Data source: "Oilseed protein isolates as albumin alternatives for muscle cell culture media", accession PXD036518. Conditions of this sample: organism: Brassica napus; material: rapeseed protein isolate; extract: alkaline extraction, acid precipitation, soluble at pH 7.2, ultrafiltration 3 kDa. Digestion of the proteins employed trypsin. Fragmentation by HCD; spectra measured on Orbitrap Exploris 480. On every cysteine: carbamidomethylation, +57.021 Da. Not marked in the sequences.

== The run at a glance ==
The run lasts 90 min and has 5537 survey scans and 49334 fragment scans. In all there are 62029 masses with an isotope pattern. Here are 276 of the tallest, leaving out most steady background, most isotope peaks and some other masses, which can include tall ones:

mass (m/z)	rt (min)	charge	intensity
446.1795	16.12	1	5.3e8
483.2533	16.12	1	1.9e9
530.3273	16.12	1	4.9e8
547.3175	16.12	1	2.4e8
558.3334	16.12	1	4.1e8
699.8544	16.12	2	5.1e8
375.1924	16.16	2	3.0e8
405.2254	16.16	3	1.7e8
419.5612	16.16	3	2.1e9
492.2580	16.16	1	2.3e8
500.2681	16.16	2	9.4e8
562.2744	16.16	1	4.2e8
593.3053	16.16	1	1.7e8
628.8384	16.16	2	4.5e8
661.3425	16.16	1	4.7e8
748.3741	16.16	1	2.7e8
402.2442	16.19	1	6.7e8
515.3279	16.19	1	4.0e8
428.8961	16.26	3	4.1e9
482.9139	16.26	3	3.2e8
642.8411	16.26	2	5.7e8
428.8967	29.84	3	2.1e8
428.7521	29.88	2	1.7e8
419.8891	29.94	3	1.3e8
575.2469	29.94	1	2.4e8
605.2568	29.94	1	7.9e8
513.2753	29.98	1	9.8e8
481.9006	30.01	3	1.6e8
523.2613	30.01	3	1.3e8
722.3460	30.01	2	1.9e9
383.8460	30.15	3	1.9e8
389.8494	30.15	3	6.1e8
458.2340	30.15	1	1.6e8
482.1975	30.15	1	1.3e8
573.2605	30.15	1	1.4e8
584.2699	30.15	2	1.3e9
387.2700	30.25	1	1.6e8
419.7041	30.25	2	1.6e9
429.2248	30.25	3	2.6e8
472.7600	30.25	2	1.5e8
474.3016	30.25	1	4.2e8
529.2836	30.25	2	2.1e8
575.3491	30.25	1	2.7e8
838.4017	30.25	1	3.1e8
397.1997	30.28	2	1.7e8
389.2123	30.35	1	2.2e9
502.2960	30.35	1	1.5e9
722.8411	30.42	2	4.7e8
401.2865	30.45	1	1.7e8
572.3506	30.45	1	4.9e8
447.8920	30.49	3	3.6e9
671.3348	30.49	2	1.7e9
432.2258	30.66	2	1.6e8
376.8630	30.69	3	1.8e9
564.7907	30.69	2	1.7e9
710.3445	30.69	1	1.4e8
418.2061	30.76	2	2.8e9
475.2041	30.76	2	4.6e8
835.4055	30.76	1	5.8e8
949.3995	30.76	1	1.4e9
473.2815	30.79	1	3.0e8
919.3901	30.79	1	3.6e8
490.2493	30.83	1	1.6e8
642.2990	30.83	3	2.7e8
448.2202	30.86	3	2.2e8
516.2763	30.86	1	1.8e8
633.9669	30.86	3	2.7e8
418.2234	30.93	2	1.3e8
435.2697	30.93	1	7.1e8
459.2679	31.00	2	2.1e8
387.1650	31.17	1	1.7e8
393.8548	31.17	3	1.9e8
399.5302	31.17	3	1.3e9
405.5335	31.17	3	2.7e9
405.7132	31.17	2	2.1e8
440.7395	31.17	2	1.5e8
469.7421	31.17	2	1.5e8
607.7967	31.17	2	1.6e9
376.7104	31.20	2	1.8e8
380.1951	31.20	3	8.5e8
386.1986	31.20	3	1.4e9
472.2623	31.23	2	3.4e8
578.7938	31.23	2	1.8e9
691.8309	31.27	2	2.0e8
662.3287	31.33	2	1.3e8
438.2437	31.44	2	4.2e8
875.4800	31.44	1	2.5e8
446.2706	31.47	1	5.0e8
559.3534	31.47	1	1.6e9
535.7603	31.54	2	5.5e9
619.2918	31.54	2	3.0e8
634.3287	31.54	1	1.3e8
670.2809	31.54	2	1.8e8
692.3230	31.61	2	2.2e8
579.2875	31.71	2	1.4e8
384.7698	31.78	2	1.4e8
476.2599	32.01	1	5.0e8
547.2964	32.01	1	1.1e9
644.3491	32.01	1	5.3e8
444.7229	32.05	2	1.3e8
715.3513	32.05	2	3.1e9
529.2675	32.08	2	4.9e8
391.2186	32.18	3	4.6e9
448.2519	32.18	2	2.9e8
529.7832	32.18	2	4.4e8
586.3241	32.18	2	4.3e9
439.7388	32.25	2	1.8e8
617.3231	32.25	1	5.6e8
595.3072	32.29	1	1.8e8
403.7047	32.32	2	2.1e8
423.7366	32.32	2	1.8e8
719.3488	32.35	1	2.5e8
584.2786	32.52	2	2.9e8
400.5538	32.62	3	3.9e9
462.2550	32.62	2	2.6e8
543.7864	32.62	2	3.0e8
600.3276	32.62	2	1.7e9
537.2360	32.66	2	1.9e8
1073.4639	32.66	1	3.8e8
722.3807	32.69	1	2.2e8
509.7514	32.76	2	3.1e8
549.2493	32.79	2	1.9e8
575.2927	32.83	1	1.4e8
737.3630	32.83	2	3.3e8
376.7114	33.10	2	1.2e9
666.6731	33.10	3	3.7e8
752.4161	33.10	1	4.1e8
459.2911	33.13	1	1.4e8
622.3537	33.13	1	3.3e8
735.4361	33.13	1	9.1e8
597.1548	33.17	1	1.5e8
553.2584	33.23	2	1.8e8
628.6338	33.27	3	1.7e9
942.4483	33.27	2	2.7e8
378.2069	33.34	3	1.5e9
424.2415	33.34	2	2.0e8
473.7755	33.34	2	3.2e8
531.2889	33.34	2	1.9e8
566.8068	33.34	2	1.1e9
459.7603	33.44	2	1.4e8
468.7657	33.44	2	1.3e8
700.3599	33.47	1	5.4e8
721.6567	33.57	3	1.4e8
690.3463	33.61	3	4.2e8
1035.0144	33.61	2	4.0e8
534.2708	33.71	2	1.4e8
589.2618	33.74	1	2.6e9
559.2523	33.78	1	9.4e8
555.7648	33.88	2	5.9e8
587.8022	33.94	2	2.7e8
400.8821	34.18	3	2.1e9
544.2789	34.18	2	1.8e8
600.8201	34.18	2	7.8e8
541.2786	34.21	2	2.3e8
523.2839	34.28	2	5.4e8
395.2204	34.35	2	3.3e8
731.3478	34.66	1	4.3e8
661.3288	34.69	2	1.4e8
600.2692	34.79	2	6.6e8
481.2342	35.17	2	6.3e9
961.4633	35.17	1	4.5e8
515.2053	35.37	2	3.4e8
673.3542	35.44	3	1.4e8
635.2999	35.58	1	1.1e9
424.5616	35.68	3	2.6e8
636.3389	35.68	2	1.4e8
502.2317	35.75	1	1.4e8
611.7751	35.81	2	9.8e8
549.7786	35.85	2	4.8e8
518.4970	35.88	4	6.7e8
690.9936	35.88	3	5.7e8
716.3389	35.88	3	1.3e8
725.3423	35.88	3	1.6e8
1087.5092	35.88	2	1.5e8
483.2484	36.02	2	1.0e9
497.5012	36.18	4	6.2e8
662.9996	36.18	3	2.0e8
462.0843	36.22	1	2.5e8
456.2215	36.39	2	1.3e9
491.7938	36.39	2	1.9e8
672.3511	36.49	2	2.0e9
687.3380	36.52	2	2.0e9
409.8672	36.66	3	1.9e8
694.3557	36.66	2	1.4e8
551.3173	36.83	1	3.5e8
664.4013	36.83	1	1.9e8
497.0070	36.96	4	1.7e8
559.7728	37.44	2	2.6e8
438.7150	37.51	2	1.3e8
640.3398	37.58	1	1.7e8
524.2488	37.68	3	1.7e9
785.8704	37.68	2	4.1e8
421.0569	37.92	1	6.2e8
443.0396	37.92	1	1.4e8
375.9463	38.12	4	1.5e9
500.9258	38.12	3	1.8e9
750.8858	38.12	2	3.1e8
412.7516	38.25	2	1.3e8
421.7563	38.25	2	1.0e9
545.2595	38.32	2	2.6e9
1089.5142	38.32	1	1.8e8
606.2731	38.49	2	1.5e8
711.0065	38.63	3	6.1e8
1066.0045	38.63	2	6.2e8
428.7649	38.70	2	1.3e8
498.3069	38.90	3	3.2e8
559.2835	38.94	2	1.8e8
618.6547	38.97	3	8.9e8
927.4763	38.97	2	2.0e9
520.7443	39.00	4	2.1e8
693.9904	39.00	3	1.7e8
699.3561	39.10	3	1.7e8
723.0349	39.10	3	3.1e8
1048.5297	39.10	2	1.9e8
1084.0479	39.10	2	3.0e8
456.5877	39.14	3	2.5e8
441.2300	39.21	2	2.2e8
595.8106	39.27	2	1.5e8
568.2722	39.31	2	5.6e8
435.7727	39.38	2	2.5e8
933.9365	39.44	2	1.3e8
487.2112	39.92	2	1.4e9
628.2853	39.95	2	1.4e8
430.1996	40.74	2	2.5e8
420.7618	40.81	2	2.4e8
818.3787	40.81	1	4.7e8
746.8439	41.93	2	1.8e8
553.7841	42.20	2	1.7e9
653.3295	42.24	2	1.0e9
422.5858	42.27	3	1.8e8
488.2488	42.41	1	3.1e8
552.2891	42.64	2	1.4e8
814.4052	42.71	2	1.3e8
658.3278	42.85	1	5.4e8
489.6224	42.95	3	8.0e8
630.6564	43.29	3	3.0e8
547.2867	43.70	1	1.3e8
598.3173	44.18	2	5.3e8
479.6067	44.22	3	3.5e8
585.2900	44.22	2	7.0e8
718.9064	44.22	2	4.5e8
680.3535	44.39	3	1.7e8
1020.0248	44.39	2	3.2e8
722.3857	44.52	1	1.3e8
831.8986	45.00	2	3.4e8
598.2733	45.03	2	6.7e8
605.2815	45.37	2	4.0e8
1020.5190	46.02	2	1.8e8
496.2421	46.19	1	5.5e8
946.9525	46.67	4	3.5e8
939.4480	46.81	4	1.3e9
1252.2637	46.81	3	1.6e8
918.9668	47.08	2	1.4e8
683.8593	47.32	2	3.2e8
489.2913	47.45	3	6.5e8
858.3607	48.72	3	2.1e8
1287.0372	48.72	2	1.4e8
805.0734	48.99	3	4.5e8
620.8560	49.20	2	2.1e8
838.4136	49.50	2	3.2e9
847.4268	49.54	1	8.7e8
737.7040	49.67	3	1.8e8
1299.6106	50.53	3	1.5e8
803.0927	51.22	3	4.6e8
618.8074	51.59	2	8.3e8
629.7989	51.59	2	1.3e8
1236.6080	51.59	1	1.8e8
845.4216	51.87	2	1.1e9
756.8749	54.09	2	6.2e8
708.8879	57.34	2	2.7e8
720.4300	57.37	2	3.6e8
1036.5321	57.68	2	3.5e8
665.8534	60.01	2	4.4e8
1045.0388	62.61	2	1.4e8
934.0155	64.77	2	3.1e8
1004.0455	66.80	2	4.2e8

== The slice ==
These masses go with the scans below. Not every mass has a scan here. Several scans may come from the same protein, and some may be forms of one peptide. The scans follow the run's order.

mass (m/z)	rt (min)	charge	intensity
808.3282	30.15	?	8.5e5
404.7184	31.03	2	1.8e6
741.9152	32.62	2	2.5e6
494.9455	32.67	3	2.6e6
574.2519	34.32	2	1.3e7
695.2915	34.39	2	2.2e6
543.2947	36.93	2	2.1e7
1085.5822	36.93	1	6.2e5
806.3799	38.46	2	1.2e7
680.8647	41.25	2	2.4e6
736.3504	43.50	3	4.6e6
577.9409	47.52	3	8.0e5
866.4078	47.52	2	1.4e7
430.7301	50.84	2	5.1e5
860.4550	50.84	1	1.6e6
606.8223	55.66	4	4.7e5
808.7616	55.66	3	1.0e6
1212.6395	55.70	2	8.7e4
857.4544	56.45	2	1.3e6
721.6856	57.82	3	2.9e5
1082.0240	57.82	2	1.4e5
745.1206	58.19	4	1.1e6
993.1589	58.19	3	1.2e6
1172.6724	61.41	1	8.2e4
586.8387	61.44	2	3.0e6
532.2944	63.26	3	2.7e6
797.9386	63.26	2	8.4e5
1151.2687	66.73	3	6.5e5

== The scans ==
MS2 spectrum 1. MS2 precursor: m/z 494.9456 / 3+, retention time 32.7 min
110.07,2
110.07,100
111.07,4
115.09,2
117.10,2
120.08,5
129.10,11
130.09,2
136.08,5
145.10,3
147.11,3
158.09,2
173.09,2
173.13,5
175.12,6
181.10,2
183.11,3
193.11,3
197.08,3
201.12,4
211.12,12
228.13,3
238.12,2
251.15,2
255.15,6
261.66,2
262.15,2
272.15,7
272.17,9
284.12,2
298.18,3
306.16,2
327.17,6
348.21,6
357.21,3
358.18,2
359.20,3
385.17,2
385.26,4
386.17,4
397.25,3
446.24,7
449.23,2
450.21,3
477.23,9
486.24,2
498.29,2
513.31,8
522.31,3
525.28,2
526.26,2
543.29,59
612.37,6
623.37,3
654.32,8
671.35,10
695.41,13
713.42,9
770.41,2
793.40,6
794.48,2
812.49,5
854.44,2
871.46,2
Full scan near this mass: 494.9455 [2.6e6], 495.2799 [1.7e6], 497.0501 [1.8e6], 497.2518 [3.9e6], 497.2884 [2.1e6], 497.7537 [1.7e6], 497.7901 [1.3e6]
Fragment annotation: y1-NH3+ at 158.09, int TV-CO at 173.13, y1+ at 175.12, int TV-H2O at 183.11, int TV at 201.12, int VQ at 228.13, y2-NH3+ at 255.15, y5++ at 272.15, y2+ at 272.17, b6-NH3++ at 298.18, y6-H2O++ at 327.17, b7-H2O++ at 348.21, b7++ at 357.21, y3+ at 359.20, int PTVV at 397.25, y4+ at 446.24, int PTVVT at 498.29, b5+ at 513.31, y5-H2O+ at 525.28, y5-NH3+ at 526.26, y5+ at 543.29, b6+ at 612.37, y6-NH3+ at 654.32, y6+ at 671.35, b7-H2O+ at 695.41, b7+ at 713.42, y7+ at 770.41, b8-H2O+ at 794.48, b8+ at 812.49, y8-NH3+ at 854.44, y8+ at 871.46
Interpretation: KSPTVVTVQPSSPR (confident, 99%)
From: non-specific serine/threonine protein kinase (HID58_064584, A0ABQ7ZAE5)

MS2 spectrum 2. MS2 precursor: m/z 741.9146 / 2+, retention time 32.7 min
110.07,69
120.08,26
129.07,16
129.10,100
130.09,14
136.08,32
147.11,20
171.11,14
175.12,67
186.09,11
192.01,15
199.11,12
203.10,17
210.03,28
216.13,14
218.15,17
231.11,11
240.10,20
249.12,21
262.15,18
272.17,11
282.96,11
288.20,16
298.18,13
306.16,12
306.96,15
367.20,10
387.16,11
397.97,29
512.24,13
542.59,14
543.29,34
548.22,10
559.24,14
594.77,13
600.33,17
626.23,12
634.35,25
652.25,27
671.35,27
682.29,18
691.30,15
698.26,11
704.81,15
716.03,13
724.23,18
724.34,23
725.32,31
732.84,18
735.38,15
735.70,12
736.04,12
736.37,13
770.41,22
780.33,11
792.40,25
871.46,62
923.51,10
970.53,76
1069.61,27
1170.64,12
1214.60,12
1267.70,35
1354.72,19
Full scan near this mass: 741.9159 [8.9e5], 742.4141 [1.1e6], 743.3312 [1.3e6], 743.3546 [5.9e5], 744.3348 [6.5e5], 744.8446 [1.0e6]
The same neutral mass as scan 1, at another charge and at about the same time. Shared peaks include that scan's y1+, y2+, y5+, y6+, y7+ and y8+.
Fragment annotation: y1+ at 175.12, b2-NH3+ at 199.11, b2+ at 216.13, y2+ at 272.17, int PTV at 298.18, y5+ at 543.29, y12++ at 634.35, y6+ at 671.35, y7+ at 770.41, y8+ at 871.46, y9+ at 970.53, y10+ at 1069.61, y11+ at 1170.64, y12+ at 1267.70, y13+ at 1354.72
Interpretation: KSPTVVTVQPSSPR (confident, 99%)
From: non-specific serine/threonine protein kinase (HID58_064584, A0ABQ7ZAE5)

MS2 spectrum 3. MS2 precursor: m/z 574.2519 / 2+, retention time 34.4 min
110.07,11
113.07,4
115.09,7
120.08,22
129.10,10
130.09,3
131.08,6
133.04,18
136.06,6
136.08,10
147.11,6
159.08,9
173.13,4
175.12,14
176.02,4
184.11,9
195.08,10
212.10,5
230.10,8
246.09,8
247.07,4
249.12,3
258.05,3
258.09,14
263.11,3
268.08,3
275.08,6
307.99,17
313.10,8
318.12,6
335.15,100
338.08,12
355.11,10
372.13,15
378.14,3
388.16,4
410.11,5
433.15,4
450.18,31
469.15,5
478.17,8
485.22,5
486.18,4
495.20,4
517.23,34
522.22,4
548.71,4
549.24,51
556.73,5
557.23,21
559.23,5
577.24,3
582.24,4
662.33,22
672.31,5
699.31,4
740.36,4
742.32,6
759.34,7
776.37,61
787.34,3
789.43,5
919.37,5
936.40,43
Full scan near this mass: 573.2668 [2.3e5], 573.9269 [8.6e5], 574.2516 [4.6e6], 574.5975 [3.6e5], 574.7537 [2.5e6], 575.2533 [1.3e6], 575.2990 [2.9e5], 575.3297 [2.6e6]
Fragment annotation: C(cam) immonium at 133.04, y1+ at 175.12, a2+ at 184.11, b2-NH3+ at 195.08, b2+ at 212.10, int PC-CO at 230.10, int PC at 258.09, int CN at 275.08, y2-NH3+ at 318.12, y2+ at 335.15, b3-NH3+ at 355.11, b3+ at 372.13, int CNI at 388.16, y3-NH3+ at 433.15, y3+ at 450.18, b4-NH3+ at 469.15, int PCNI at 485.22, b4+ at 486.18, y8++ at 517.23, y4+ at 549.24, b5-NH3+ at 582.24, y5+ at 662.33, int PCNIVD at 699.31, y6-NH3+ at 759.34, y6+ at 776.37, y7-NH3+ at 919.37, y7+ at 936.40
Interpretation: NPCNIVDCR (confident, 99%)
From: BnaA09g27490D protein (BnaCnng29700D, A0A078IWH8)

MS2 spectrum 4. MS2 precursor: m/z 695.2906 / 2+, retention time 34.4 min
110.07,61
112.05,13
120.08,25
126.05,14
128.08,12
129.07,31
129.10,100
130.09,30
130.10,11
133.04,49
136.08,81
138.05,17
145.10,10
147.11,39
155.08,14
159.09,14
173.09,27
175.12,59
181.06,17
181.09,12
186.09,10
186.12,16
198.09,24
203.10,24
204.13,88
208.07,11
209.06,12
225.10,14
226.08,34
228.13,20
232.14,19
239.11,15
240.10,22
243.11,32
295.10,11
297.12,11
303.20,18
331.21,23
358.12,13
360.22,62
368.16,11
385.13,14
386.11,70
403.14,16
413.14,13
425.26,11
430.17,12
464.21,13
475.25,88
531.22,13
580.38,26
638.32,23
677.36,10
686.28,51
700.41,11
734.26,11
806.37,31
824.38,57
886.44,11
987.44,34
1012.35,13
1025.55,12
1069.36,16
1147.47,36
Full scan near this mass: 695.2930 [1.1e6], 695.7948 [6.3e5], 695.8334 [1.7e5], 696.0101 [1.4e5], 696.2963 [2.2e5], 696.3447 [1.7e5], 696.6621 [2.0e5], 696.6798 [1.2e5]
Fragment annotation: y1-H2O+ at 129.10, y1-NH3+ at 130.09, C(cam) immonium at 133.04, Y immonium at 136.08, y1+ at 147.11, y2-H2O+ at 186.12, y2+ at 204.13, b2-H2O+ at 225.10, b2-NH3+ at 226.08, b2+ at 243.11, y3+ at 303.20, y4+ at 360.22, b3-H2O+ at 385.13, b3-NH3+ at 386.11, b3+ at 403.14, y5+ at 475.25, y6+ at 638.32, p-H2O++ at 686.28, b6-H2O+ at 734.26, y8-H2O+ at 806.37, y8+ at 824.38, y9+ at 987.44, b8-H2O+ at 1012.35, b9-H2O+ at 1069.36, y10+ at 1147.47
Interpretation: QNCYEGYN(deam)GVGK (confident, 99%)
From: BnaA09g27490D protein (BnaCnng29700D, A0A078IWH8)

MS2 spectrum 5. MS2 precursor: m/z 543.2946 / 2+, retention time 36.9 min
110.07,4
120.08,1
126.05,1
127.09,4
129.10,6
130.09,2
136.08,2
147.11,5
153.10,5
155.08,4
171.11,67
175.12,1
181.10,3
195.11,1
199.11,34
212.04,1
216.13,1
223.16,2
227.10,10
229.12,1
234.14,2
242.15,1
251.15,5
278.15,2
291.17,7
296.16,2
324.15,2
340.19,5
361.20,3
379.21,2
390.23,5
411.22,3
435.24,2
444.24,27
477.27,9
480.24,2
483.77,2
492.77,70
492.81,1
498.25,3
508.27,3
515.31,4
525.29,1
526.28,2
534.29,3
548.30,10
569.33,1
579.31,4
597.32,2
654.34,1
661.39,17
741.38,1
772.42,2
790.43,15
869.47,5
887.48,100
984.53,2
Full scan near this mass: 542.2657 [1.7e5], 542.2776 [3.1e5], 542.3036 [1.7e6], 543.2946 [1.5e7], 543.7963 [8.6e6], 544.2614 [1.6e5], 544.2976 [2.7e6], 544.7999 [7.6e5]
Fragment annotation: y1-H2O+ at 129.10, y1-NH3+ at 130.09, y1+ at 147.11, a2+ at 171.11, b2-H2O+ at 181.10, int PP at 195.11, b2+ at 199.11, y2-H2O+ at 216.13, int PE at 227.10, y2+ at 234.14, b3-H2O+ at 278.15, y3+ at 291.17, b3+ at 296.16, int PPE at 324.15, int PEL at 340.19, y4+ at 390.23, int PELA at 411.22, y9-H2O++ at 435.24, y9++ at 444.24, y5+ at 477.27, y10-H2O++ at 483.77, y10++ at 492.77, int PPELA at 508.27, p-H2O++ at 534.29, y6+ at 548.30, int PELASV at 597.32, y7+ at 661.39, y8-H2O+ at 772.42, y8+ at 790.43, y9-H2O+ at 869.47, y9+ at 887.48, y10+ at 984.53
Interpretation: TPPELASVGSK (confident, 99%)
From: a variant or close relative of BnaA06g13760D protein (BnaA06g13760D, A0A078GSE8)

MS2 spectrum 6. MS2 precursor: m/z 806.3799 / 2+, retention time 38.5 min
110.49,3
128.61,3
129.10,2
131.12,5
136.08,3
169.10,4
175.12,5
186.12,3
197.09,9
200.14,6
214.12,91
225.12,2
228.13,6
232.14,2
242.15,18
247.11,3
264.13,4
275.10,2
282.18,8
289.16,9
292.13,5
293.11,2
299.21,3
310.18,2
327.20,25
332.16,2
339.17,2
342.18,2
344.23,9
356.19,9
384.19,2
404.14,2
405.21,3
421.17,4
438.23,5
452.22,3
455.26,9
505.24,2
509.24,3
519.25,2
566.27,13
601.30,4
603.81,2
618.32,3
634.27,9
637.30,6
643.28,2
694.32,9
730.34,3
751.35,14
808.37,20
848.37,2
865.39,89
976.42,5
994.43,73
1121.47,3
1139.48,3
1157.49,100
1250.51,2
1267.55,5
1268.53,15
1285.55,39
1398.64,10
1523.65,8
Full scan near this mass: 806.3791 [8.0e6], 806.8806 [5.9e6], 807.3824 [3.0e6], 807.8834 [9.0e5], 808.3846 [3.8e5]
Fragment annotation: Y immonium at 136.08, y1+ at 175.12, a2+ at 186.12, b2-NH3+ at 197.09, int NI-CO at 200.14, b2+ at 214.12, int NI at 228.13, y2+ at 232.14, int IQ at 242.15, int QY-CO at 264.13, int YE-H2O at 275.10, y3+ at 289.16, int QY at 292.13, int YE at 293.11, a3+ at 299.21, b3-NH3+ at 310.18, b3+ at 327.20, int NIQ at 356.19, int IQY at 405.21, int QYE at 421.17, b4-NH3+ at 438.23, y4+ at 452.22, b4+ at 455.26, y5+ at 509.24, int NIQY at 519.25, y6+ at 566.27, b5-NH3+ at 601.30, b5+ at 618.32, y14-H2O++ at 634.27, y7+ at 637.30, y14++ at 643.28, y8+ at 694.32, b6-NH3+ at 730.34, y9+ at 751.35, y10+ at 808.37, y11-NH3+ at 848.37, y11+ at 865.39, y12-H2O+ at 976.42, y12+ at 994.43, y13-H2O+ at 1139.48, y13+ at 1157.49, y14-H2O+ at 1267.55, y14-NH3+ at 1268.53, y14+ at 1285.55, y15+ at 1398.64
Interpretation: VNIQYEGGGGAGGYGGR (confident, 99%)
From: Oleosin (HID58_026280, A0ABQ8CNF3)

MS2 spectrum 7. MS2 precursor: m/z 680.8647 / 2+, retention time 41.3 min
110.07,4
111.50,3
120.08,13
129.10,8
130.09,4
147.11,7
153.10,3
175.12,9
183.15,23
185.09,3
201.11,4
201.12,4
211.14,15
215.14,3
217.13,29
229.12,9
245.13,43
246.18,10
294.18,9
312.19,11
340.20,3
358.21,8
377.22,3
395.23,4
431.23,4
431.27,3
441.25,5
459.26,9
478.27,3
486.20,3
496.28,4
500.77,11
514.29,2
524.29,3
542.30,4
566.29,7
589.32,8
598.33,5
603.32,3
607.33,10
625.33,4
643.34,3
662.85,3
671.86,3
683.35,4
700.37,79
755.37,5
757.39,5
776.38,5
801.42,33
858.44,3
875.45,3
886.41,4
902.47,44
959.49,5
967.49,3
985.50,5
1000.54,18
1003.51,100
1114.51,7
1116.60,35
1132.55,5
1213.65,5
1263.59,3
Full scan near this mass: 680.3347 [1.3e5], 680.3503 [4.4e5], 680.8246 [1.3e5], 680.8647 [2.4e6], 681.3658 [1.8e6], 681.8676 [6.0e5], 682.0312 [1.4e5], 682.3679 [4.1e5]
Fragment annotation: F immonium at 120.08, y1+ at 175.12, int PI-CO at 183.15, int PI at 211.14, int IT at 215.14, a2+ at 217.13, b2+ at 245.13, int PIT-H2O at 294.18, int PIT at 312.19, b3-H2O+ at 340.20, b3+ at 358.21, y4+ at 431.23, a4+ at 431.27, b4-H2O+ at 441.25, b4+ at 459.26, int PITTT at 514.29, b5-H2O+ at 542.30, y12-H2O++ at 598.33, y6+ at 603.32, y12++ at 607.33, b6-H2O+ at 643.34, p-H2O++ at 671.86, y7-NH3+ at 683.35, y7+ at 700.37, y8+ at 801.42, y9+ at 902.47, y10-H2O+ at 985.50, y10+ at 1003.51, y11+ at 1116.60, y12+ at 1213.65
Interpretation: FPITTTPTAGAQR (confident, 99%)
From: non-specific serine/threonine protein kinase (HID58_064584, A0ABQ7ZAE5)

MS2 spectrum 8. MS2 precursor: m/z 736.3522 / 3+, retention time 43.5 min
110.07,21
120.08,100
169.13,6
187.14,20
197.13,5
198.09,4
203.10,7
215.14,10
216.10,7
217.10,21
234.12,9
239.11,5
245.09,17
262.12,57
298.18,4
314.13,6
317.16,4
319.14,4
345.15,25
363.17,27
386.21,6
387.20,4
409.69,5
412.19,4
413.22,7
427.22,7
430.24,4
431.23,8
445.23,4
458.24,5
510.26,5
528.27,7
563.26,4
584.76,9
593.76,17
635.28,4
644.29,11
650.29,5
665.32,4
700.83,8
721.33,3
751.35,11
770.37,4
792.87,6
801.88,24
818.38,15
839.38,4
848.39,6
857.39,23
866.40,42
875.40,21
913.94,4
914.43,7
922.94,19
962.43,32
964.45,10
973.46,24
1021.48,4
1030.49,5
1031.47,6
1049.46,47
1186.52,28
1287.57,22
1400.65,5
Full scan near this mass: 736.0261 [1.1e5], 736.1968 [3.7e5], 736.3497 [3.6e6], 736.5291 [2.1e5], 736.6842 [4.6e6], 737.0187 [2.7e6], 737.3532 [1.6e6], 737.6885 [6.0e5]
Fragment annotation: none made
Interpretation: unassigned

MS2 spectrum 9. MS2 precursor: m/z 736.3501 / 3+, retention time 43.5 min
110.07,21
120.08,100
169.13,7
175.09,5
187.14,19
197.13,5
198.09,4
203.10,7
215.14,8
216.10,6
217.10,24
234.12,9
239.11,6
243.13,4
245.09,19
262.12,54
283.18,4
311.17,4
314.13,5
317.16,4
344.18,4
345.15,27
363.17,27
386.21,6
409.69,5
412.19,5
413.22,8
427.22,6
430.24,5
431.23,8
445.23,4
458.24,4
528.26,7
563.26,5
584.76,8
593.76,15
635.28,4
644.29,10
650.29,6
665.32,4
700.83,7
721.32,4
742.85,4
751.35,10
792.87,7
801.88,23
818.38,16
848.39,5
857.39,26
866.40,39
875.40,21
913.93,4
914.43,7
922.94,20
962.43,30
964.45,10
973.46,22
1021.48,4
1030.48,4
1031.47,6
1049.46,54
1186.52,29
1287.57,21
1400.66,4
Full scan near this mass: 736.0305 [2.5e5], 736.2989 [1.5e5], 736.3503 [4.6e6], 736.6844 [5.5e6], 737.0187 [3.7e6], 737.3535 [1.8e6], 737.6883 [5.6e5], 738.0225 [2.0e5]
Fragment annotation: b4+ at 458.24, y15++ at 818.38, y16-NH3++ at 866.40, y17-H2O++ at 922.94, y8+ at 964.45, y9+ at 1021.48, b19++ at 1030.48
Interpretation: VLMNLTNDNAVGCRQVGGCK with an M+1 precursor (tentative, 45%)

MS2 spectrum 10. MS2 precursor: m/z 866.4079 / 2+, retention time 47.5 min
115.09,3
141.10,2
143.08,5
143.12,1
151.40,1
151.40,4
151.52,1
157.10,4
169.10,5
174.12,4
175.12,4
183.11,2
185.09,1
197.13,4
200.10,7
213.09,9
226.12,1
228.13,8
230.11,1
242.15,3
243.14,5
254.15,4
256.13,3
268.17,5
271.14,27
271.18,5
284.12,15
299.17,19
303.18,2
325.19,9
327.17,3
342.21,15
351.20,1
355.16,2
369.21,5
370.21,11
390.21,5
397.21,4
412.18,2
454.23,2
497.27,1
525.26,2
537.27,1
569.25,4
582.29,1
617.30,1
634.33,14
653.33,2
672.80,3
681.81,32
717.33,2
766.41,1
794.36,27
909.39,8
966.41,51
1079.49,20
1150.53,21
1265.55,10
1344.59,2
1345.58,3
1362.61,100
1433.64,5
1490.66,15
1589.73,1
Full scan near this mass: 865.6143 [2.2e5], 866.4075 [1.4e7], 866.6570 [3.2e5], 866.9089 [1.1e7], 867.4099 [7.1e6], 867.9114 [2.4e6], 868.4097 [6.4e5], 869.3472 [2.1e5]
Fragment annotation: a2+ at 115.09, int AP-CO at 141.10, b2+ at 143.08, int VG at 157.10, int AP at 169.10, y1+ at 175.12, int PD-CO at 185.09, int PD at 213.09, int GAP at 226.12, int AVG at 228.13, b3+ at 242.15, a4+ at 271.18, int APD at 284.12, b4+ at 299.17, y2+ at 303.18, int VGAP at 325.19, a5+ at 342.21, int APDA at 355.16, b5+ at 370.21, y3+ at 390.21, int PDAL at 397.21, int PDALG at 454.23, y4+ at 537.27, int PDALGD at 569.25, b7+ at 582.29, y5-NH3+ at 617.30, y5+ at 634.33, b8+ at 653.33, y12-H2O++ at 672.80, y12++ at 681.81, y13++ at 717.33, b9+ at 766.41, y6+ at 794.36, y7+ at 909.39, y8+ at 966.41, y9+ at 1079.49, y10+ at 1150.53, y11+ at 1265.55, y12-H2O+ at 1344.59, y12-NH3+ at 1345.58, y12+ at 1362.61, y13+ at 1433.64, y14+ at 1490.66, y15+ at 1589.73
Interpretation: AAVGAPDALGDCPFSQR (confident, 99%)
From: BnaA06g13760D protein (BnaA06g13760D, A0A078GSE8)

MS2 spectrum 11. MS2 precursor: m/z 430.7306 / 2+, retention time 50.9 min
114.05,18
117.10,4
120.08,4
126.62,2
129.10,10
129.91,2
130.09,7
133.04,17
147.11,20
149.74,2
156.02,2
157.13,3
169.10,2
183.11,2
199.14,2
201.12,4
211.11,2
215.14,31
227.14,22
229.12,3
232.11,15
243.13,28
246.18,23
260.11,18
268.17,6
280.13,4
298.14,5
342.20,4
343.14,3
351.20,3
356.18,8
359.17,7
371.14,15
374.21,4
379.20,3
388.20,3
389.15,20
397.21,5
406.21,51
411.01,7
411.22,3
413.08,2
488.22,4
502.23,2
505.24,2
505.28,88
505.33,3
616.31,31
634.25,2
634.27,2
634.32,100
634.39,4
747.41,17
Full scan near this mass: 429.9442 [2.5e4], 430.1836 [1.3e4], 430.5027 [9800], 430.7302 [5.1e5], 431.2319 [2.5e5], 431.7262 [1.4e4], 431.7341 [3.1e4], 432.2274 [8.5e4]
Fragment annotation: b1+ at 114.05, y1-H2O+ at 129.10, y1-NH3+ at 130.09, C(cam) immonium at 133.04, y1+ at 147.11, a2+ at 199.14, int EV-CO at 201.12, int EV-H2O at 211.11, int LE-CO at 215.14, b2+ at 227.14, int EV at 229.12, int VC-CO at 232.11, int LE at 243.13, y2+ at 246.18, int VC at 260.11, int LEV at 342.20, b3+ at 356.18, int VCV at 359.17, int EVC-H2O at 371.14, y6++ at 374.21, y3-H2O+ at 388.20, int EVC at 389.15, y3+ at 406.21, int EVCV at 488.22, int LEVC at 502.23, y4+ at 505.28, y5-H2O+ at 616.31, y5+ at 634.32, y6+ at 747.41
Interpretation: (ac)-ALEVCVK (confident, 99%)
From: BnaA06g13760D protein (BnaA06g13760D, A0A078GSE8)

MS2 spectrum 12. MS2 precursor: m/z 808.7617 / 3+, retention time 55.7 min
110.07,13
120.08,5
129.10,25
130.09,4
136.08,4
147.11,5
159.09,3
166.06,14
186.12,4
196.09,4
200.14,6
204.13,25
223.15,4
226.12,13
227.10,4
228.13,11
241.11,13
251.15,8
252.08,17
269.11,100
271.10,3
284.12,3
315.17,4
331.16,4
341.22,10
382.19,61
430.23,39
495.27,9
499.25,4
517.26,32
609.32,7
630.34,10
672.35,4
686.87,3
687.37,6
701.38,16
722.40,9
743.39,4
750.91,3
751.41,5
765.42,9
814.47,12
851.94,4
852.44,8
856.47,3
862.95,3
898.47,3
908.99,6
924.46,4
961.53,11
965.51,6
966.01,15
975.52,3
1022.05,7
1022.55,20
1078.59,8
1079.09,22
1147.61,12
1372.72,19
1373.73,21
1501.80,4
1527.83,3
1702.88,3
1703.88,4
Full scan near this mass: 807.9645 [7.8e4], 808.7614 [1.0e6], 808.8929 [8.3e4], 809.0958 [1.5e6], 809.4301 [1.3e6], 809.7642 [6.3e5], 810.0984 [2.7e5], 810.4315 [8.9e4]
Fragment annotation: H immonium at 110.07, F immonium at 120.08, y1-H2O+ at 129.10, y1-NH3+ at 130.09, y1+ at 147.11, W immonium at 159.09, y2-H2O+ at 186.12, int IN-CO at 200.14, y2+ at 204.13, int HL-CO at 223.15, int PQ at 226.12, int PE at 227.10, int IN at 228.13, a2+ at 241.11, int HL at 251.15, b2+ at 269.11, int PEG at 284.12, y3-H2O+ at 315.17, int SDK at 331.16, int LIN at 341.22, b3+ at 382.19, y4+ at 430.23, b4+ at 495.27, y5-H2O+ at 499.25, y5+ at 517.26, b5+ at 609.32, y6+ at 630.34, int PQWFL at 672.35, y12++ at 686.87, y7+ at 701.38, b6+ at 722.40, int PQWFLA at 743.39, y13++ at 750.91, y13++ iso1 at 751.41, y8+ at 814.47, y15++ at 851.94, y15++ iso1 at 852.44, b8+ at 924.46, y9+ at 961.53, y17++ at 965.51, y18++ at 1022.05, y19++ at 1078.59, y10+ at 1147.61, y12+ at 1372.72, y12+ iso1 at 1373.73, y15+ at 1702.88, y15+ iso1 at 1703.88
Interpretation: MHLINISDKPQWFLAISPEGK (confident, 99%)
From: BnaA06g13760D protein (BnaA06g13760D, A0A078GSE8)

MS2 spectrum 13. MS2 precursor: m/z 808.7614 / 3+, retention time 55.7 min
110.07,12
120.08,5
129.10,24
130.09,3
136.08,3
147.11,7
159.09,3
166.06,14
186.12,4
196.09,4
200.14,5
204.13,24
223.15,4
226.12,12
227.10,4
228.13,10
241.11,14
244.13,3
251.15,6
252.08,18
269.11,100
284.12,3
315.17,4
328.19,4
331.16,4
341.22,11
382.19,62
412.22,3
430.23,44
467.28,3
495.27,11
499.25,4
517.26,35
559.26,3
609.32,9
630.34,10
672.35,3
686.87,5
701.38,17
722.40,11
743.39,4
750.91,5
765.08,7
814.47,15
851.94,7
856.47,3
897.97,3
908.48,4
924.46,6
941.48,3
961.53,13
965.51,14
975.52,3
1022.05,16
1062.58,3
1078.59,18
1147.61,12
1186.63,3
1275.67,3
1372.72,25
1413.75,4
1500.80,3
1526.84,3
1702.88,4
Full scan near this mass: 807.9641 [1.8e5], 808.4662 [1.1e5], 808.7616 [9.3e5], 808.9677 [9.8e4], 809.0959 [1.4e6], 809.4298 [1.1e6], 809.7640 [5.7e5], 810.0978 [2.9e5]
Same precursor as scan 12 and at about the same time. Shared peaks include that scan's y12+, y12++, y13++, y15+, y15++, y17++, y18++ and y19++.
Fragment annotation: H immonium at 110.07, F immonium at 120.08, y1-H2O+ at 129.10, y1-NH3+ at 130.09, y1+ at 147.11, W immonium at 159.09, y2-H2O+ at 186.12, int IN-CO at 200.14, y2+ at 204.13, int HL-CO at 223.15, int PQ at 226.12, int PE at 227.10, int IN at 228.13, a2+ at 241.11, int DK at 244.13, int HL at 251.15, b2+ at 269.11, int PEG at 284.12, y3-H2O+ at 315.17, int SDK at 331.16, int LIN at 341.22, b3+ at 382.19, y4-H2O+ at 412.22, y4+ at 430.23, a4+ at 467.28, b4+ at 495.27, y5-H2O+ at 499.25, y5+ at 517.26, int PQWF at 559.26, b5+ at 609.32, y6+ at 630.34, int PQWFL at 672.35, y12++ at 686.87, y7+ at 701.38, b6+ at 722.40, int PQWFLA at 743.39, y13++ at 750.91, y20+++ at 765.08, y8+ at 814.47, y15++ at 851.94, b15++ at 897.97, y16++ at 908.48, b8+ at 924.46, y9+ at 961.53, y17++ at 965.51, y18++ at 1022.05, y19++ at 1078.59, y10+ at 1147.61, y11+ at 1275.67, y12+ at 1372.72, y15+ at 1702.88
Interpretation: MHLINISDKPQWFLAISPEGK (confident, 99%)
From: BnaA06g13760D protein (BnaA06g13760D, A0A078GSE8)

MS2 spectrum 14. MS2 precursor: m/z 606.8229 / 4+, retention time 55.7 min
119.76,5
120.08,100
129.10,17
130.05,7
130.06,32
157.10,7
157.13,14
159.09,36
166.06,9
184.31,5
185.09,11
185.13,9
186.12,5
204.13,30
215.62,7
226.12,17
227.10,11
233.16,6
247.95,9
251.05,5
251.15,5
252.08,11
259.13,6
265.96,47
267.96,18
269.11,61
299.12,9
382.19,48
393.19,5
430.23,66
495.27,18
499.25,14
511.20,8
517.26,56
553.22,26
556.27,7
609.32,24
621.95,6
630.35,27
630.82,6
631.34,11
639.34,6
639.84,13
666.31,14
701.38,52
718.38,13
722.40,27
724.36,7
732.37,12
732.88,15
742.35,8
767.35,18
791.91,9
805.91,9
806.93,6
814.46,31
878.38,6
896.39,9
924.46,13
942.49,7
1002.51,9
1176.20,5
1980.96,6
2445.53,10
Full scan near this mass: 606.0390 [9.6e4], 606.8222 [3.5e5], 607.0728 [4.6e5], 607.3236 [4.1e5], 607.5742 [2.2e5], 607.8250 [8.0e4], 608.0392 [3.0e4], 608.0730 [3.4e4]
The same neutral mass as scan 13, at another charge and at about the same time. Shared peaks include that scan's b6+, b8+, y2+, y4+, y5+, y6+, y7+ and y8+.
Fragment annotation: F immonium at 120.08, y1-H2O+ at 129.10, int SP-CO at 157.10, int LA-CO at 157.13, W immonium at 159.09, int SP at 185.09, int LA at 185.13, y2-H2O+ at 186.12, y2+ at 204.13, y4++ at 215.62, int PQ at 226.12, int PE at 227.10, int HL at 251.15, y5++ at 259.13, b2+ at 269.11, b3+ at 382.19, y4+ at 430.23, b4+ at 495.27, y5-H2O+ at 499.25, y5+ at 517.26, b5+ at 609.32, y6+ at 630.35, b11++ at 639.34, y7+ at 701.38, b6+ at 722.40, b12++ at 732.37, b12++ iso1 at 732.88, b13++ at 805.91, y8+ at 814.46, b8+ at 924.46
Interpretation: MHLINISDKPQWFLAISPEGK (confident, 99%)
From: BnaA06g13760D protein (BnaA06g13760D, A0A078GSE8)

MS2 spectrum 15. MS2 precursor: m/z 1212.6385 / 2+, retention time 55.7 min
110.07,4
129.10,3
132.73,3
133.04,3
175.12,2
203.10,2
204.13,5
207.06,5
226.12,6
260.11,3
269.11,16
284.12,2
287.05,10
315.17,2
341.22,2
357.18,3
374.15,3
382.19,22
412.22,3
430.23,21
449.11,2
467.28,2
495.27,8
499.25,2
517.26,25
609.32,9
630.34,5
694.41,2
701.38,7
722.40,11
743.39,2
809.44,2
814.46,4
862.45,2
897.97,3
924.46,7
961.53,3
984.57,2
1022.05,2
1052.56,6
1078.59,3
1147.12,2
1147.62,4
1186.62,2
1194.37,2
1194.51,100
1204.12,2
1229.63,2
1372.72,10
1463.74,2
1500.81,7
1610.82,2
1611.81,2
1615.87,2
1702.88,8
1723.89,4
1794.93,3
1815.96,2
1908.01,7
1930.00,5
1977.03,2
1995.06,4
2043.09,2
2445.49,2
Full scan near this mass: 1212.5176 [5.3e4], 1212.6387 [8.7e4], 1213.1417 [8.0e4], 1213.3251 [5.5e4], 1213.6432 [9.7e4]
The same neutral mass as scan 14, at another charge and at about the same time. Recurring here: that scan's b6+, b8+, y2+, y4+, y5+, y6+, y7+ and y8+.
Fragment annotation: H immonium at 110.07, y1-H2O+ at 129.10, y2+ at 204.13, int PQ at 226.12, b2+ at 269.11, int PEG at 284.12, y3-H2O+ at 315.17, int LIN at 341.22, b3+ at 382.19, y4-H2O+ at 412.22, y4+ at 430.23, a4+ at 467.28, b4+ at 495.27, y5-H2O+ at 499.25, y5+ at 517.26, b5+ at 609.32, y6+ at 630.34, a6+ at 694.41, y7+ at 701.38, b6+ at 722.40, int PQWFLA at 743.39, y8+ at 814.46, b14++ at 862.45, b15++ at 897.97, b8+ at 924.46, y9+ at 961.53, y18++ at 1022.05, b9+ at 1052.56, y19++ at 1078.59, y20++ at 1147.12, y10+ at 1147.62, p-NH3++ at 1204.12, y12+ at 1372.72, b12+ at 1463.74, y13+ at 1500.81, b13+ at 1610.82, b13+ iso1 at 1611.81, y15+ at 1702.88, b14+ at 1723.89, b15+ at 1794.93, y16+ at 1815.96, b16+ at 1908.01, y17+ at 1930.00, b17-H2O+ at 1977.03, b17+ at 1995.06, y18+ at 2043.09
Interpretation: MHLINISDKPQWFLAISPEGK (confident, 99%)
From: BnaA06g13760D protein (BnaA06g13760D, A0A078GSE8)

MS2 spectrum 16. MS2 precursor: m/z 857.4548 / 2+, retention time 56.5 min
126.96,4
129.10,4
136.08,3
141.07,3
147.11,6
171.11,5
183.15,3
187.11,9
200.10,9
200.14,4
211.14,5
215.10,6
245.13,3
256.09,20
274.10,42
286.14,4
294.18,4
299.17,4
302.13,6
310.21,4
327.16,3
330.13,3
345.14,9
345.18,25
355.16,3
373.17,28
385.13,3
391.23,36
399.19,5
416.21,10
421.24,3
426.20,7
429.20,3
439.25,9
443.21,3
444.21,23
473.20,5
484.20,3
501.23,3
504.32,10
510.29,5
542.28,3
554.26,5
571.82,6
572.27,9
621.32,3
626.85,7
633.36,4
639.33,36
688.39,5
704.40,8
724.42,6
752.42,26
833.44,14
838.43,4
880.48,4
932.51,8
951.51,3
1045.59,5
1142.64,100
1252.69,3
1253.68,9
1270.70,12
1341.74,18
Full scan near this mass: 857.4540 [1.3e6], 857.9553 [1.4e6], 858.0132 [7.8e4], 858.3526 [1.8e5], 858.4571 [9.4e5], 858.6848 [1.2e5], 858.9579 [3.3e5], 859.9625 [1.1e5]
Fragment annotation: y1-H2O+ at 129.10, b2-H2O+ at 141.07, y1+ at 147.11, int VA at 171.11, int PL-CO at 183.15, int DV-CO at 187.11, int AQ at 200.10, int PL at 211.14, int DV at 215.10, int PF at 245.13, b3-H2O+ at 256.09, b3+ at 274.10, int DVA at 286.14, y2+ at 294.18, int VAQ at 299.17, int SDV at 302.13, int PLV at 310.21, int EAE at 330.13, a4+ at 345.18, b4-H2O+ at 355.16, b4+ at 373.17, y3+ at 391.23, a5+ at 416.21, b5-H2O+ at 426.20, int VEAE at 429.20, int PLVE at 439.25, int EAEI at 443.21, b5+ at 444.21, y4+ at 504.32, int PLVEA at 510.29, b6-H2O+ at 554.26, y10++ at 571.82, b6+ at 572.27, y11-H2O++ at 626.85, y5+ at 633.36, int PLVEAE at 639.33, y6+ at 704.40, y7+ at 833.44, y8+ at 932.51, y9+ at 1045.59, y10+ at 1142.64, y11-H2O+ at 1252.69, y11-NH3+ at 1253.68, y11+ at 1270.70, y12+ at 1341.74
Interpretation: ASDVAQPLVEAEIPFK (confident, 99%)
From: non-specific serine/threonine protein kinase (HID58_064584, A0ABQ7ZAE5)

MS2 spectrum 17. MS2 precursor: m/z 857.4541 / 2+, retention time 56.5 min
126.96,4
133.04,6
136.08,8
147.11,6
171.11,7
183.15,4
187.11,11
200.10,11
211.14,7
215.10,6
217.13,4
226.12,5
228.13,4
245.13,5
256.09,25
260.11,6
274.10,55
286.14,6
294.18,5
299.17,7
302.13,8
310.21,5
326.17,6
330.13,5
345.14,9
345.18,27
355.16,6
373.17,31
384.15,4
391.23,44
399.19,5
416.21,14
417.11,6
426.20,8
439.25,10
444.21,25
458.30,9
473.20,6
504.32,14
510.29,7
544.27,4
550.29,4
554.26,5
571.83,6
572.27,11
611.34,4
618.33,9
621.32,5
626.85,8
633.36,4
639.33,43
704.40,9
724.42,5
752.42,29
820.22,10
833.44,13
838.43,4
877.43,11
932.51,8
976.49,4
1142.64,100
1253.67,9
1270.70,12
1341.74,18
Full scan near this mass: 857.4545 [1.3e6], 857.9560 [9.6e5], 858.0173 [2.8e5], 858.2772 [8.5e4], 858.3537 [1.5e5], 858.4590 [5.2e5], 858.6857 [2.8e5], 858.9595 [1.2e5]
Same precursor as scan 16 and at about the same time. The peaks in common include scan 16's y5+, y6+, y7+, y8+, y10+, y10++, y11+ and y12+.
Fragment annotation: y1+ at 147.11, int VA at 171.11, int PL-CO at 183.15, int DV-CO at 187.11, int AQ at 200.10, int PL at 211.14, int DV at 215.10, int PF-CO at 217.13, int QP at 226.12, int PF at 245.13, b3-H2O+ at 256.09, b3+ at 274.10, int DVA at 286.14, y2+ at 294.18, int VAQ at 299.17, int SDV at 302.13, int PLV at 310.21, int EAE at 330.13, a4+ at 345.18, b4-H2O+ at 355.16, b4+ at 373.17, y3+ at 391.23, a5+ at 416.21, b5-H2O+ at 426.20, int PLVE at 439.25, b5+ at 444.21, y4+ at 504.32, int PLVEA at 510.29, a6+ at 544.27, b6-H2O+ at 554.26, y10++ at 571.83, b6+ at 572.27, y11-H2O++ at 626.85, y5+ at 633.36, int PLVEAE at 639.33, y6+ at 704.40, y7+ at 833.44, y8+ at 932.51, y10+ at 1142.64, y11-NH3+ at 1253.67, y11+ at 1270.70, y12+ at 1341.74
Interpretation: ASDVAQPLVEAEIPFK (confident, 99%)
From: non-specific serine/threonine protein kinase (HID58_064584, A0ABQ7ZAE5)

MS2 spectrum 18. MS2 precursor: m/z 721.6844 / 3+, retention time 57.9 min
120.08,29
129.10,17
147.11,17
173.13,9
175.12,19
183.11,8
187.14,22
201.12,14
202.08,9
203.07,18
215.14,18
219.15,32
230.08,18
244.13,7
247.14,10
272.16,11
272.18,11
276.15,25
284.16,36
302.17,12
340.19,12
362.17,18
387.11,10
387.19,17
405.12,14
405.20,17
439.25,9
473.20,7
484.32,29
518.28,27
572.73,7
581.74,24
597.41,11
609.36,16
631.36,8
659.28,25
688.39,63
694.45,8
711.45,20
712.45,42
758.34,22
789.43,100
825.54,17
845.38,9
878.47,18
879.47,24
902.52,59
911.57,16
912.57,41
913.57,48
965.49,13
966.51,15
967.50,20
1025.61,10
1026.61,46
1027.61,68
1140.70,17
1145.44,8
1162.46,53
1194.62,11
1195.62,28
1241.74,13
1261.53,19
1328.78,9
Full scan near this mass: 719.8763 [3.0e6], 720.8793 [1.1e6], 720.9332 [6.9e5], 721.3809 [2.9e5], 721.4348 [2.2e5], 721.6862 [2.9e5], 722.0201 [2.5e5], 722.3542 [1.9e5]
Fragment annotation: y1-H2O+ at 129.10, y1+ at 147.11, a2+ at 202.08, b2+ at 230.08, int ITG at 272.16, y2+ at 276.15, y3-H2O+ at 387.19, int SDSD at 405.12, y3+ at 405.20, b4+ at 473.20, y4+ at 518.28, b10-H2O++ at 572.73, b10++ at 581.74, y5+ at 631.36, b5+ at 659.28, y6+ at 688.39, b6+ at 758.34, y7+ at 789.43, b7+ at 845.38, y8+ at 902.52, y17++ at 967.50, b10-NH3+ at 1145.44, b10+ at 1162.46, b11+ at 1261.53
Interpretation: NDDKWVSDSDVITGILEEK (confident, 99%)
From: BnaA06g13760D protein (BnaA06g13760D, A0A078GSE8)
Likely co-fragmented peptide: ISTLNSLNLPVLR [z=2] - y1+ at 175.12, b2+ at 201.12, b3+ at 302.17, y4+ at 484.32, y5+ at 597.41, y6+ at 711.45, y8+ at 911.57, y9+ at 1025.61

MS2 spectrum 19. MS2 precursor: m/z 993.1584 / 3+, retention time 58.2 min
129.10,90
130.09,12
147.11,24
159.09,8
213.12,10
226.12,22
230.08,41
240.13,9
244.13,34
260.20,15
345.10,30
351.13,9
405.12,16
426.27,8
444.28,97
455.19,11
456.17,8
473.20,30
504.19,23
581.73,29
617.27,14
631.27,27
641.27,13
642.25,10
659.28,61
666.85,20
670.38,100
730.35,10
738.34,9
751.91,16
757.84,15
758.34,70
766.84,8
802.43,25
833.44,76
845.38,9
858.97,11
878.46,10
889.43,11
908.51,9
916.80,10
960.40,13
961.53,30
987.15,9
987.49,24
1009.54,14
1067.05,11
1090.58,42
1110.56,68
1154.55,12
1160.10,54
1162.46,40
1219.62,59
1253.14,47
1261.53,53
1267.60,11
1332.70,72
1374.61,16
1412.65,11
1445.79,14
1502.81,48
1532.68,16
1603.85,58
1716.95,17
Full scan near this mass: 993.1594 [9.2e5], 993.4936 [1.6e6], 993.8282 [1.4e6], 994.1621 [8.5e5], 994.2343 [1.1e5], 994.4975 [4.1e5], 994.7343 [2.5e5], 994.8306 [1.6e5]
Relative to scan 18, this peptide measures about 814.42 Da heavier. Shared peaks include scan 18's b4+, b5+, b6+, b7+, b10+, b10++, b11+ and y1+. Shifted by that mass: scan 18's y2+ to 1090.58 (y9+ here), y3+ to 1219.62 (y10+ here), y4+ to 1332.70 (y11+ here), y5+ to 1445.79 (y12+ here), y6+ to 1502.81 (y13+ here).
Fragment annotation: y1-H2O+ at 129.10, y1-NH3+ at 130.09, y1+ at 147.11, W immonium at 159.09, b2+ at 230.08, int DK at 244.13, y2+ at 260.20, b3+ at 345.10, int SDSD at 405.12, y4-H2O+ at 426.27, y4+ at 444.28, b4-H2O+ at 455.19, b4-NH3+ at 456.17, b4+ at 473.20, b10++ at 581.73, b11++ at 631.27, b5-H2O+ at 641.27, b5-NH3+ at 642.25, b5+ at 659.28, y11++ at 666.85, y6+ at 670.38, a6+ at 730.35, b13++ at 738.34, y13++ at 751.91, b14-H2O++ at 757.84, b6+ at 758.34, b14++ at 766.84, y14++ at 802.43, y7+ at 833.44, b7+ at 845.38, y15++ at 858.97, y23+++ at 878.46, y16++ at 908.51, y24+++ at 916.80, b8+ at 960.40, y8+ at 961.53, p-H2O+++ at 987.15, p-NH3+++ at 987.49, y18++ at 1009.54, y19++ at 1067.05, y9+ at 1090.58, y20++ at 1110.56, b20++ at 1154.55, y21++ at 1160.10, b10+ at 1162.46, y10+ at 1219.62, y22++ at 1253.14, b11+ at 1261.53, b22++ at 1267.60, y11+ at 1332.70, b12+ at 1374.61, y12+ at 1445.79, y13+ at 1502.81, b14+ at 1532.68, y14+ at 1603.85, y15+ at 1716.95
Interpretation: NDDKWVSDSDVITGILEEKYPEPSLK (confident, 99%)
From: BnaA06g13760D protein (BnaA06g13760D, A0A078GSE8)

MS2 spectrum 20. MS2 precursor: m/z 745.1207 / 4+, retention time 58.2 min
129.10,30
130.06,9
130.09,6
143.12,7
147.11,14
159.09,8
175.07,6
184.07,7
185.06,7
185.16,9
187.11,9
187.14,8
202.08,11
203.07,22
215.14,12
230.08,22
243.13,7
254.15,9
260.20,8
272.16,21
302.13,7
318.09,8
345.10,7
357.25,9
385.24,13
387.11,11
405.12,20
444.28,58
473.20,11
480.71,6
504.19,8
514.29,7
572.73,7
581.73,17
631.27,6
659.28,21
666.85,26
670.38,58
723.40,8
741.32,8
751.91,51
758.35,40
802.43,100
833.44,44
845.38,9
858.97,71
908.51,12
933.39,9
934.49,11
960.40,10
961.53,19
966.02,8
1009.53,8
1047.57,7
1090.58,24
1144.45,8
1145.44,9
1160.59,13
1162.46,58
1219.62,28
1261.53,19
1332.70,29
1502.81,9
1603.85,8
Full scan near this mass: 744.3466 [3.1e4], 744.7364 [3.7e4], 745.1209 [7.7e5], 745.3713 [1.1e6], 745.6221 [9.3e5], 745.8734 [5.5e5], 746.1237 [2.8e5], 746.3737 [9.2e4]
The same neutral mass as scan 19, in a different charge state and at about the same time. Recurring here: that scan's y11++, y13+, y13++, y14+, y14++, y15++, y16++ and y18++.
Fragment annotation: y1-H2O+ at 129.10, y1-NH3+ at 130.09, y1+ at 147.11, W immonium at 159.09, int SD-CO at 175.07, int SD-H2O at 185.06, int VS at 187.11, int IT-CO at 187.14, a2+ at 202.08, int SD at 203.07, int IT at 215.14, b2+ at 230.08, int LE at 243.13, int ITG-H2O at 254.15, y2+ at 260.20, int ITG at 272.16, int VSD at 302.13, int DSD at 318.09, b3+ at 345.10, int ITGI at 385.24, int SDSD at 405.12, y4+ at 444.28, b4+ at 473.20, b8++ at 480.71, b10-H2O++ at 572.73, b10++ at 581.73, b11++ at 631.27, b5+ at 659.28, y11++ at 666.85, y6+ at 670.38, y12++ at 723.40, b6-NH3+ at 741.32, y13++ at 751.91, b6+ at 758.35, y14++ at 802.43, y7+ at 833.44, b7+ at 845.38, y15++ at 858.97, y16++ at 908.51, b8+ at 960.40, y8+ at 961.53, y17++ at 966.02, y18++ at 1009.53, y9+ at 1090.58, b10-H2O+ at 1144.45, b10-NH3+ at 1145.44, b10+ at 1162.46, y10+ at 1219.62, b11+ at 1261.53, y11+ at 1332.70, y13+ at 1502.81, y14+ at 1603.85
Interpretation: NDDKWVSDSDVITGILEEKYPEPSLK (confident, 99%)
From: BnaA06g13760D protein (BnaA06g13760D, A0A078GSE8)

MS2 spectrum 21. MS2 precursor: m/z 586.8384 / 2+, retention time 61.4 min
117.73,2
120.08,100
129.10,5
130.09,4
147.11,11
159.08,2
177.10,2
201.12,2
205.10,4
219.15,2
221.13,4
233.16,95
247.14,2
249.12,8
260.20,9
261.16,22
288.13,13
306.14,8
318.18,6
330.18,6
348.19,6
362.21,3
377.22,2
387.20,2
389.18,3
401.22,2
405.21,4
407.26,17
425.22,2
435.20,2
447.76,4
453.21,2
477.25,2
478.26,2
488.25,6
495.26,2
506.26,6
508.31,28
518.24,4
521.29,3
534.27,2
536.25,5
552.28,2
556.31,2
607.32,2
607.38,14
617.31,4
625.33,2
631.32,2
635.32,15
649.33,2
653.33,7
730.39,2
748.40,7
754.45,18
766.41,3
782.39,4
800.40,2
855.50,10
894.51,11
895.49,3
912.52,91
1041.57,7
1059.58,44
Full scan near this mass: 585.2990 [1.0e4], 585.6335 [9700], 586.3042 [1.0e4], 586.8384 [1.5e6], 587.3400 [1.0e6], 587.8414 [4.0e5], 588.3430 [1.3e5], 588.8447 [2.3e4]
Fragment annotation: F immonium at 120.08, y1-H2O+ at 129.10, y1-NH3+ at 130.09, y1+ at 147.11, int GT at 159.08, int FG-CO at 177.10, int VT at 201.12, int FG at 205.10, int FV-CO at 219.15, int TF-CO at 221.13, a2+ at 233.16, int FV at 247.14, int TF at 249.12, y2+ at 260.20, b2+ at 261.16, int FGT-H2O at 288.13, int FGT at 306.14, b3+ at 318.18, int TFV-H2O at 330.18, int TFV at 348.19, int TFL at 362.21, b4-H2O+ at 401.22, int GTFV at 405.21, y3+ at 407.26, y8-H2O++ at 447.76, int FGTF at 453.21, int FVTF at 495.26, y4+ at 508.31, y9-H2O++ at 521.29, y5+ at 607.38, b7-H2O+ at 748.40, y6+ at 754.45, b7+ at 766.41, y7+ at 855.50, y8-H2O+ at 894.51, y8+ at 912.52, y9-H2O+ at 1041.57, y9+ at 1059.58
Interpretation: IFGTFVTFLK (confident, 99%)
From: BnaA06g13760D protein (BnaA06g13760D, A0A078GSE8)

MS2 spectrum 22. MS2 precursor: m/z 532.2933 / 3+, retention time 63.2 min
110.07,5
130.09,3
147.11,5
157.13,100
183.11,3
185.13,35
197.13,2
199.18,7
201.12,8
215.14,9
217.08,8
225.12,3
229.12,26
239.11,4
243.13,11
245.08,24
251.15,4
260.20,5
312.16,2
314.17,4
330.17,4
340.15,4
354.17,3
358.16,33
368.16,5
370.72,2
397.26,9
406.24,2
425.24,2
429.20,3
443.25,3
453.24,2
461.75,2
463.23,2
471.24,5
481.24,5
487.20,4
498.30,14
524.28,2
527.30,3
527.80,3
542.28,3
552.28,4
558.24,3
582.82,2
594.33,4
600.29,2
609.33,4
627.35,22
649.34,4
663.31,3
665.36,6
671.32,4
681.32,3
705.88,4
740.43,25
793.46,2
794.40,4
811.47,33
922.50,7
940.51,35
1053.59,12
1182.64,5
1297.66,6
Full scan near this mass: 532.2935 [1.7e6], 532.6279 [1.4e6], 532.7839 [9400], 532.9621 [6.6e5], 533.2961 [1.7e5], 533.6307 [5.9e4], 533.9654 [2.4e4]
Fragment annotation: H immonium at 110.07, y1-NH3+ at 130.09, y1+ at 147.11, a2+ at 157.13, b2+ at 185.13, int LD-CO at 201.12, int EL-CO at 215.14, int DE-CO at 217.08, int EL-H2O at 225.12, int LD at 229.12, int TH at 239.11, int EL at 243.13, int DE at 245.08, int HL at 251.15, y2+ at 260.20, int LEA at 314.17, int LDE-H2O at 340.15, int LDE at 358.16, int ETH at 368.16, y6++ at 370.72, y3+ at 397.26, y7++ at 406.24, y8-H2O++ at 461.75, int LLDE at 471.24, int LETH at 481.24, int DELE at 487.20, y4+ at 498.30, y9++ at 527.30, y9++ iso1 at 527.80, b5+ at 542.28, y10-H2O++ at 582.82, y5-H2O+ at 609.33, y5+ at 627.35, y11++ at 649.34, y12++ at 705.88, y6+ at 740.43, y7-H2O+ at 793.46, y7+ at 811.47, y8-H2O+ at 922.50, y8+ at 940.51, y9+ at 1053.59, y10+ at 1182.64, y11+ at 1297.66
Interpretation: ALLDELEALETHLK (confident, 99%)
From: BnaA06g13760D protein (BnaA06g13760D, A0A078GSE8)

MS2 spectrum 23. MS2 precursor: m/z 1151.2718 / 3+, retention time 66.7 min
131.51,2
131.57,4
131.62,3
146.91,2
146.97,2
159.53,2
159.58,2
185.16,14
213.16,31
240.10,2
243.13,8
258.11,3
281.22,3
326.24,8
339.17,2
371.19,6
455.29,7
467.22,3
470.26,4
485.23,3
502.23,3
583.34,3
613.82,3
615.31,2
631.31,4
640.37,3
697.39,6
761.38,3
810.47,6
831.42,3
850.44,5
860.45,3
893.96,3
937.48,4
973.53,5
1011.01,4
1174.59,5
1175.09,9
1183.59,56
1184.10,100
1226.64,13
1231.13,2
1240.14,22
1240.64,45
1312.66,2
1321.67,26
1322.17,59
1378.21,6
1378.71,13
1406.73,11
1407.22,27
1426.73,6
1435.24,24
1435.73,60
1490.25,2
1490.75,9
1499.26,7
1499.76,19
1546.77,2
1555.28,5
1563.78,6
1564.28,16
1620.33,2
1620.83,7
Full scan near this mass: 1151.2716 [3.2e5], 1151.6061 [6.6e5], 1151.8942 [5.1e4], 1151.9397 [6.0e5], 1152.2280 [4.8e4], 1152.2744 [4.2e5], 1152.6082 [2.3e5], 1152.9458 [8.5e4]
Fragment annotation: none made
Interpretation: not identified

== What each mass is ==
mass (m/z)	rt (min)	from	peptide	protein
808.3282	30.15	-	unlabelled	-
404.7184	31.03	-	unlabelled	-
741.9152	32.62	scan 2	KSPTVVTVQPSSPR	non-specific serine/threonine protein kinase (A0ABQ7ZAE5)
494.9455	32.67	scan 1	KSPTVVTVQPSSPR	non-specific serine/threonine protein kinase (A0ABQ7ZAE5)
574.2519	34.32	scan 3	NPCNIVDCR	BnaA09g27490D protein (A0A078IWH8)
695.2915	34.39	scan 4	QNCYEGYN(deam)GVGK	BnaA09g27490D protein (A0A078IWH8)
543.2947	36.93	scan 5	TPPELASVGSK	a variant or close relative of BnaA06g13760D protein (A0A078GSE8)
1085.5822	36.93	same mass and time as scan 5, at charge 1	TPPELASVGSK	a variant or close relative of BnaA06g13760D protein (A0A078GSE8)
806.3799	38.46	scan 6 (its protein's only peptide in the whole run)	VNIQYEGGGGAGGYGGR	Oleosin (A0ABQ8CNF3) (rests on one peptide)
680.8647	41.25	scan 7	FPITTTPTAGAQR	non-specific serine/threonine protein kinase (A0ABQ7ZAE5)
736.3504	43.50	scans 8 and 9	VLMNLTNDNAVGCRQVGGCK with an M+1 precursor (only a guess)	-
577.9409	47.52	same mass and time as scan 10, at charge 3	AAVGAPDALGDCPFSQR	BnaA06g13760D protein (A0A078GSE8)
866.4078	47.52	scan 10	AAVGAPDALGDCPFSQR	BnaA06g13760D protein (A0A078GSE8)
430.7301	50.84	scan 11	(ac)-ALEVCVK	BnaA06g13760D protein (A0A078GSE8)
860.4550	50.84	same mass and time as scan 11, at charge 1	(ac)-ALEVCVK	BnaA06g13760D protein (A0A078GSE8)
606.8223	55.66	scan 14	MHLINISDKPQWFLAISPEGK	BnaA06g13760D protein (A0A078GSE8)
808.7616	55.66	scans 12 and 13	MHLINISDKPQWFLAISPEGK	BnaA06g13760D protein (A0A078GSE8)
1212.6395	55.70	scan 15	MHLINISDKPQWFLAISPEGK	BnaA06g13760D protein (A0A078GSE8)
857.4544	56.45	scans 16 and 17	ASDVAQPLVEAEIPFK	non-specific serine/threonine protein kinase (A0ABQ7ZAE5)
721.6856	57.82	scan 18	NDDKWVSDSDVITGILEEK	BnaA06g13760D protein (A0A078GSE8)
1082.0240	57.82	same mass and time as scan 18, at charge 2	NDDKWVSDSDVITGILEEK	BnaA06g13760D protein (A0A078GSE8)
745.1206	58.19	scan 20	NDDKWVSDSDVITGILEEKYPEPSLK	BnaA06g13760D protein (A0A078GSE8)
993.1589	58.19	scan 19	NDDKWVSDSDVITGILEEKYPEPSLK	BnaA06g13760D protein (A0A078GSE8)
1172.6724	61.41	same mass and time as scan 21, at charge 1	IFGTFVTFLK	BnaA06g13760D protein (A0A078GSE8)
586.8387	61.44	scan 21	IFGTFVTFLK	BnaA06g13760D protein (A0A078GSE8)
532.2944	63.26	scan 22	ALLDELEALETHLK	BnaA06g13760D protein (A0A078GSE8)
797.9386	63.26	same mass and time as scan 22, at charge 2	ALLDELEALETHLK	BnaA06g13760D protein (A0A078GSE8)
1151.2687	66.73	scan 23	unlabelled	-

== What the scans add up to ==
- Scans 1, 2, 7, 16 and 17: 3 peptides of non-specific serine/threonine protein kinase (HID58_064584, A0ABQ7ZAE5). These scans cover residues 69-95 and 173-188 of its 1686 residues.
- Scans 3 and 4: 2 peptides of BnaA09g27490D protein (BnaCnng29700D, A0A078IWH8). These scans cover residues 38-58 of its 78 residues.
- Scans 5, 10, 11, 12, 13, 14, 15, 18, 19, 20, 21 and 22: 8 peptides of BnaA06g13760D protein (BnaA06g13760D, A0A078GSE8) or of its close relatives.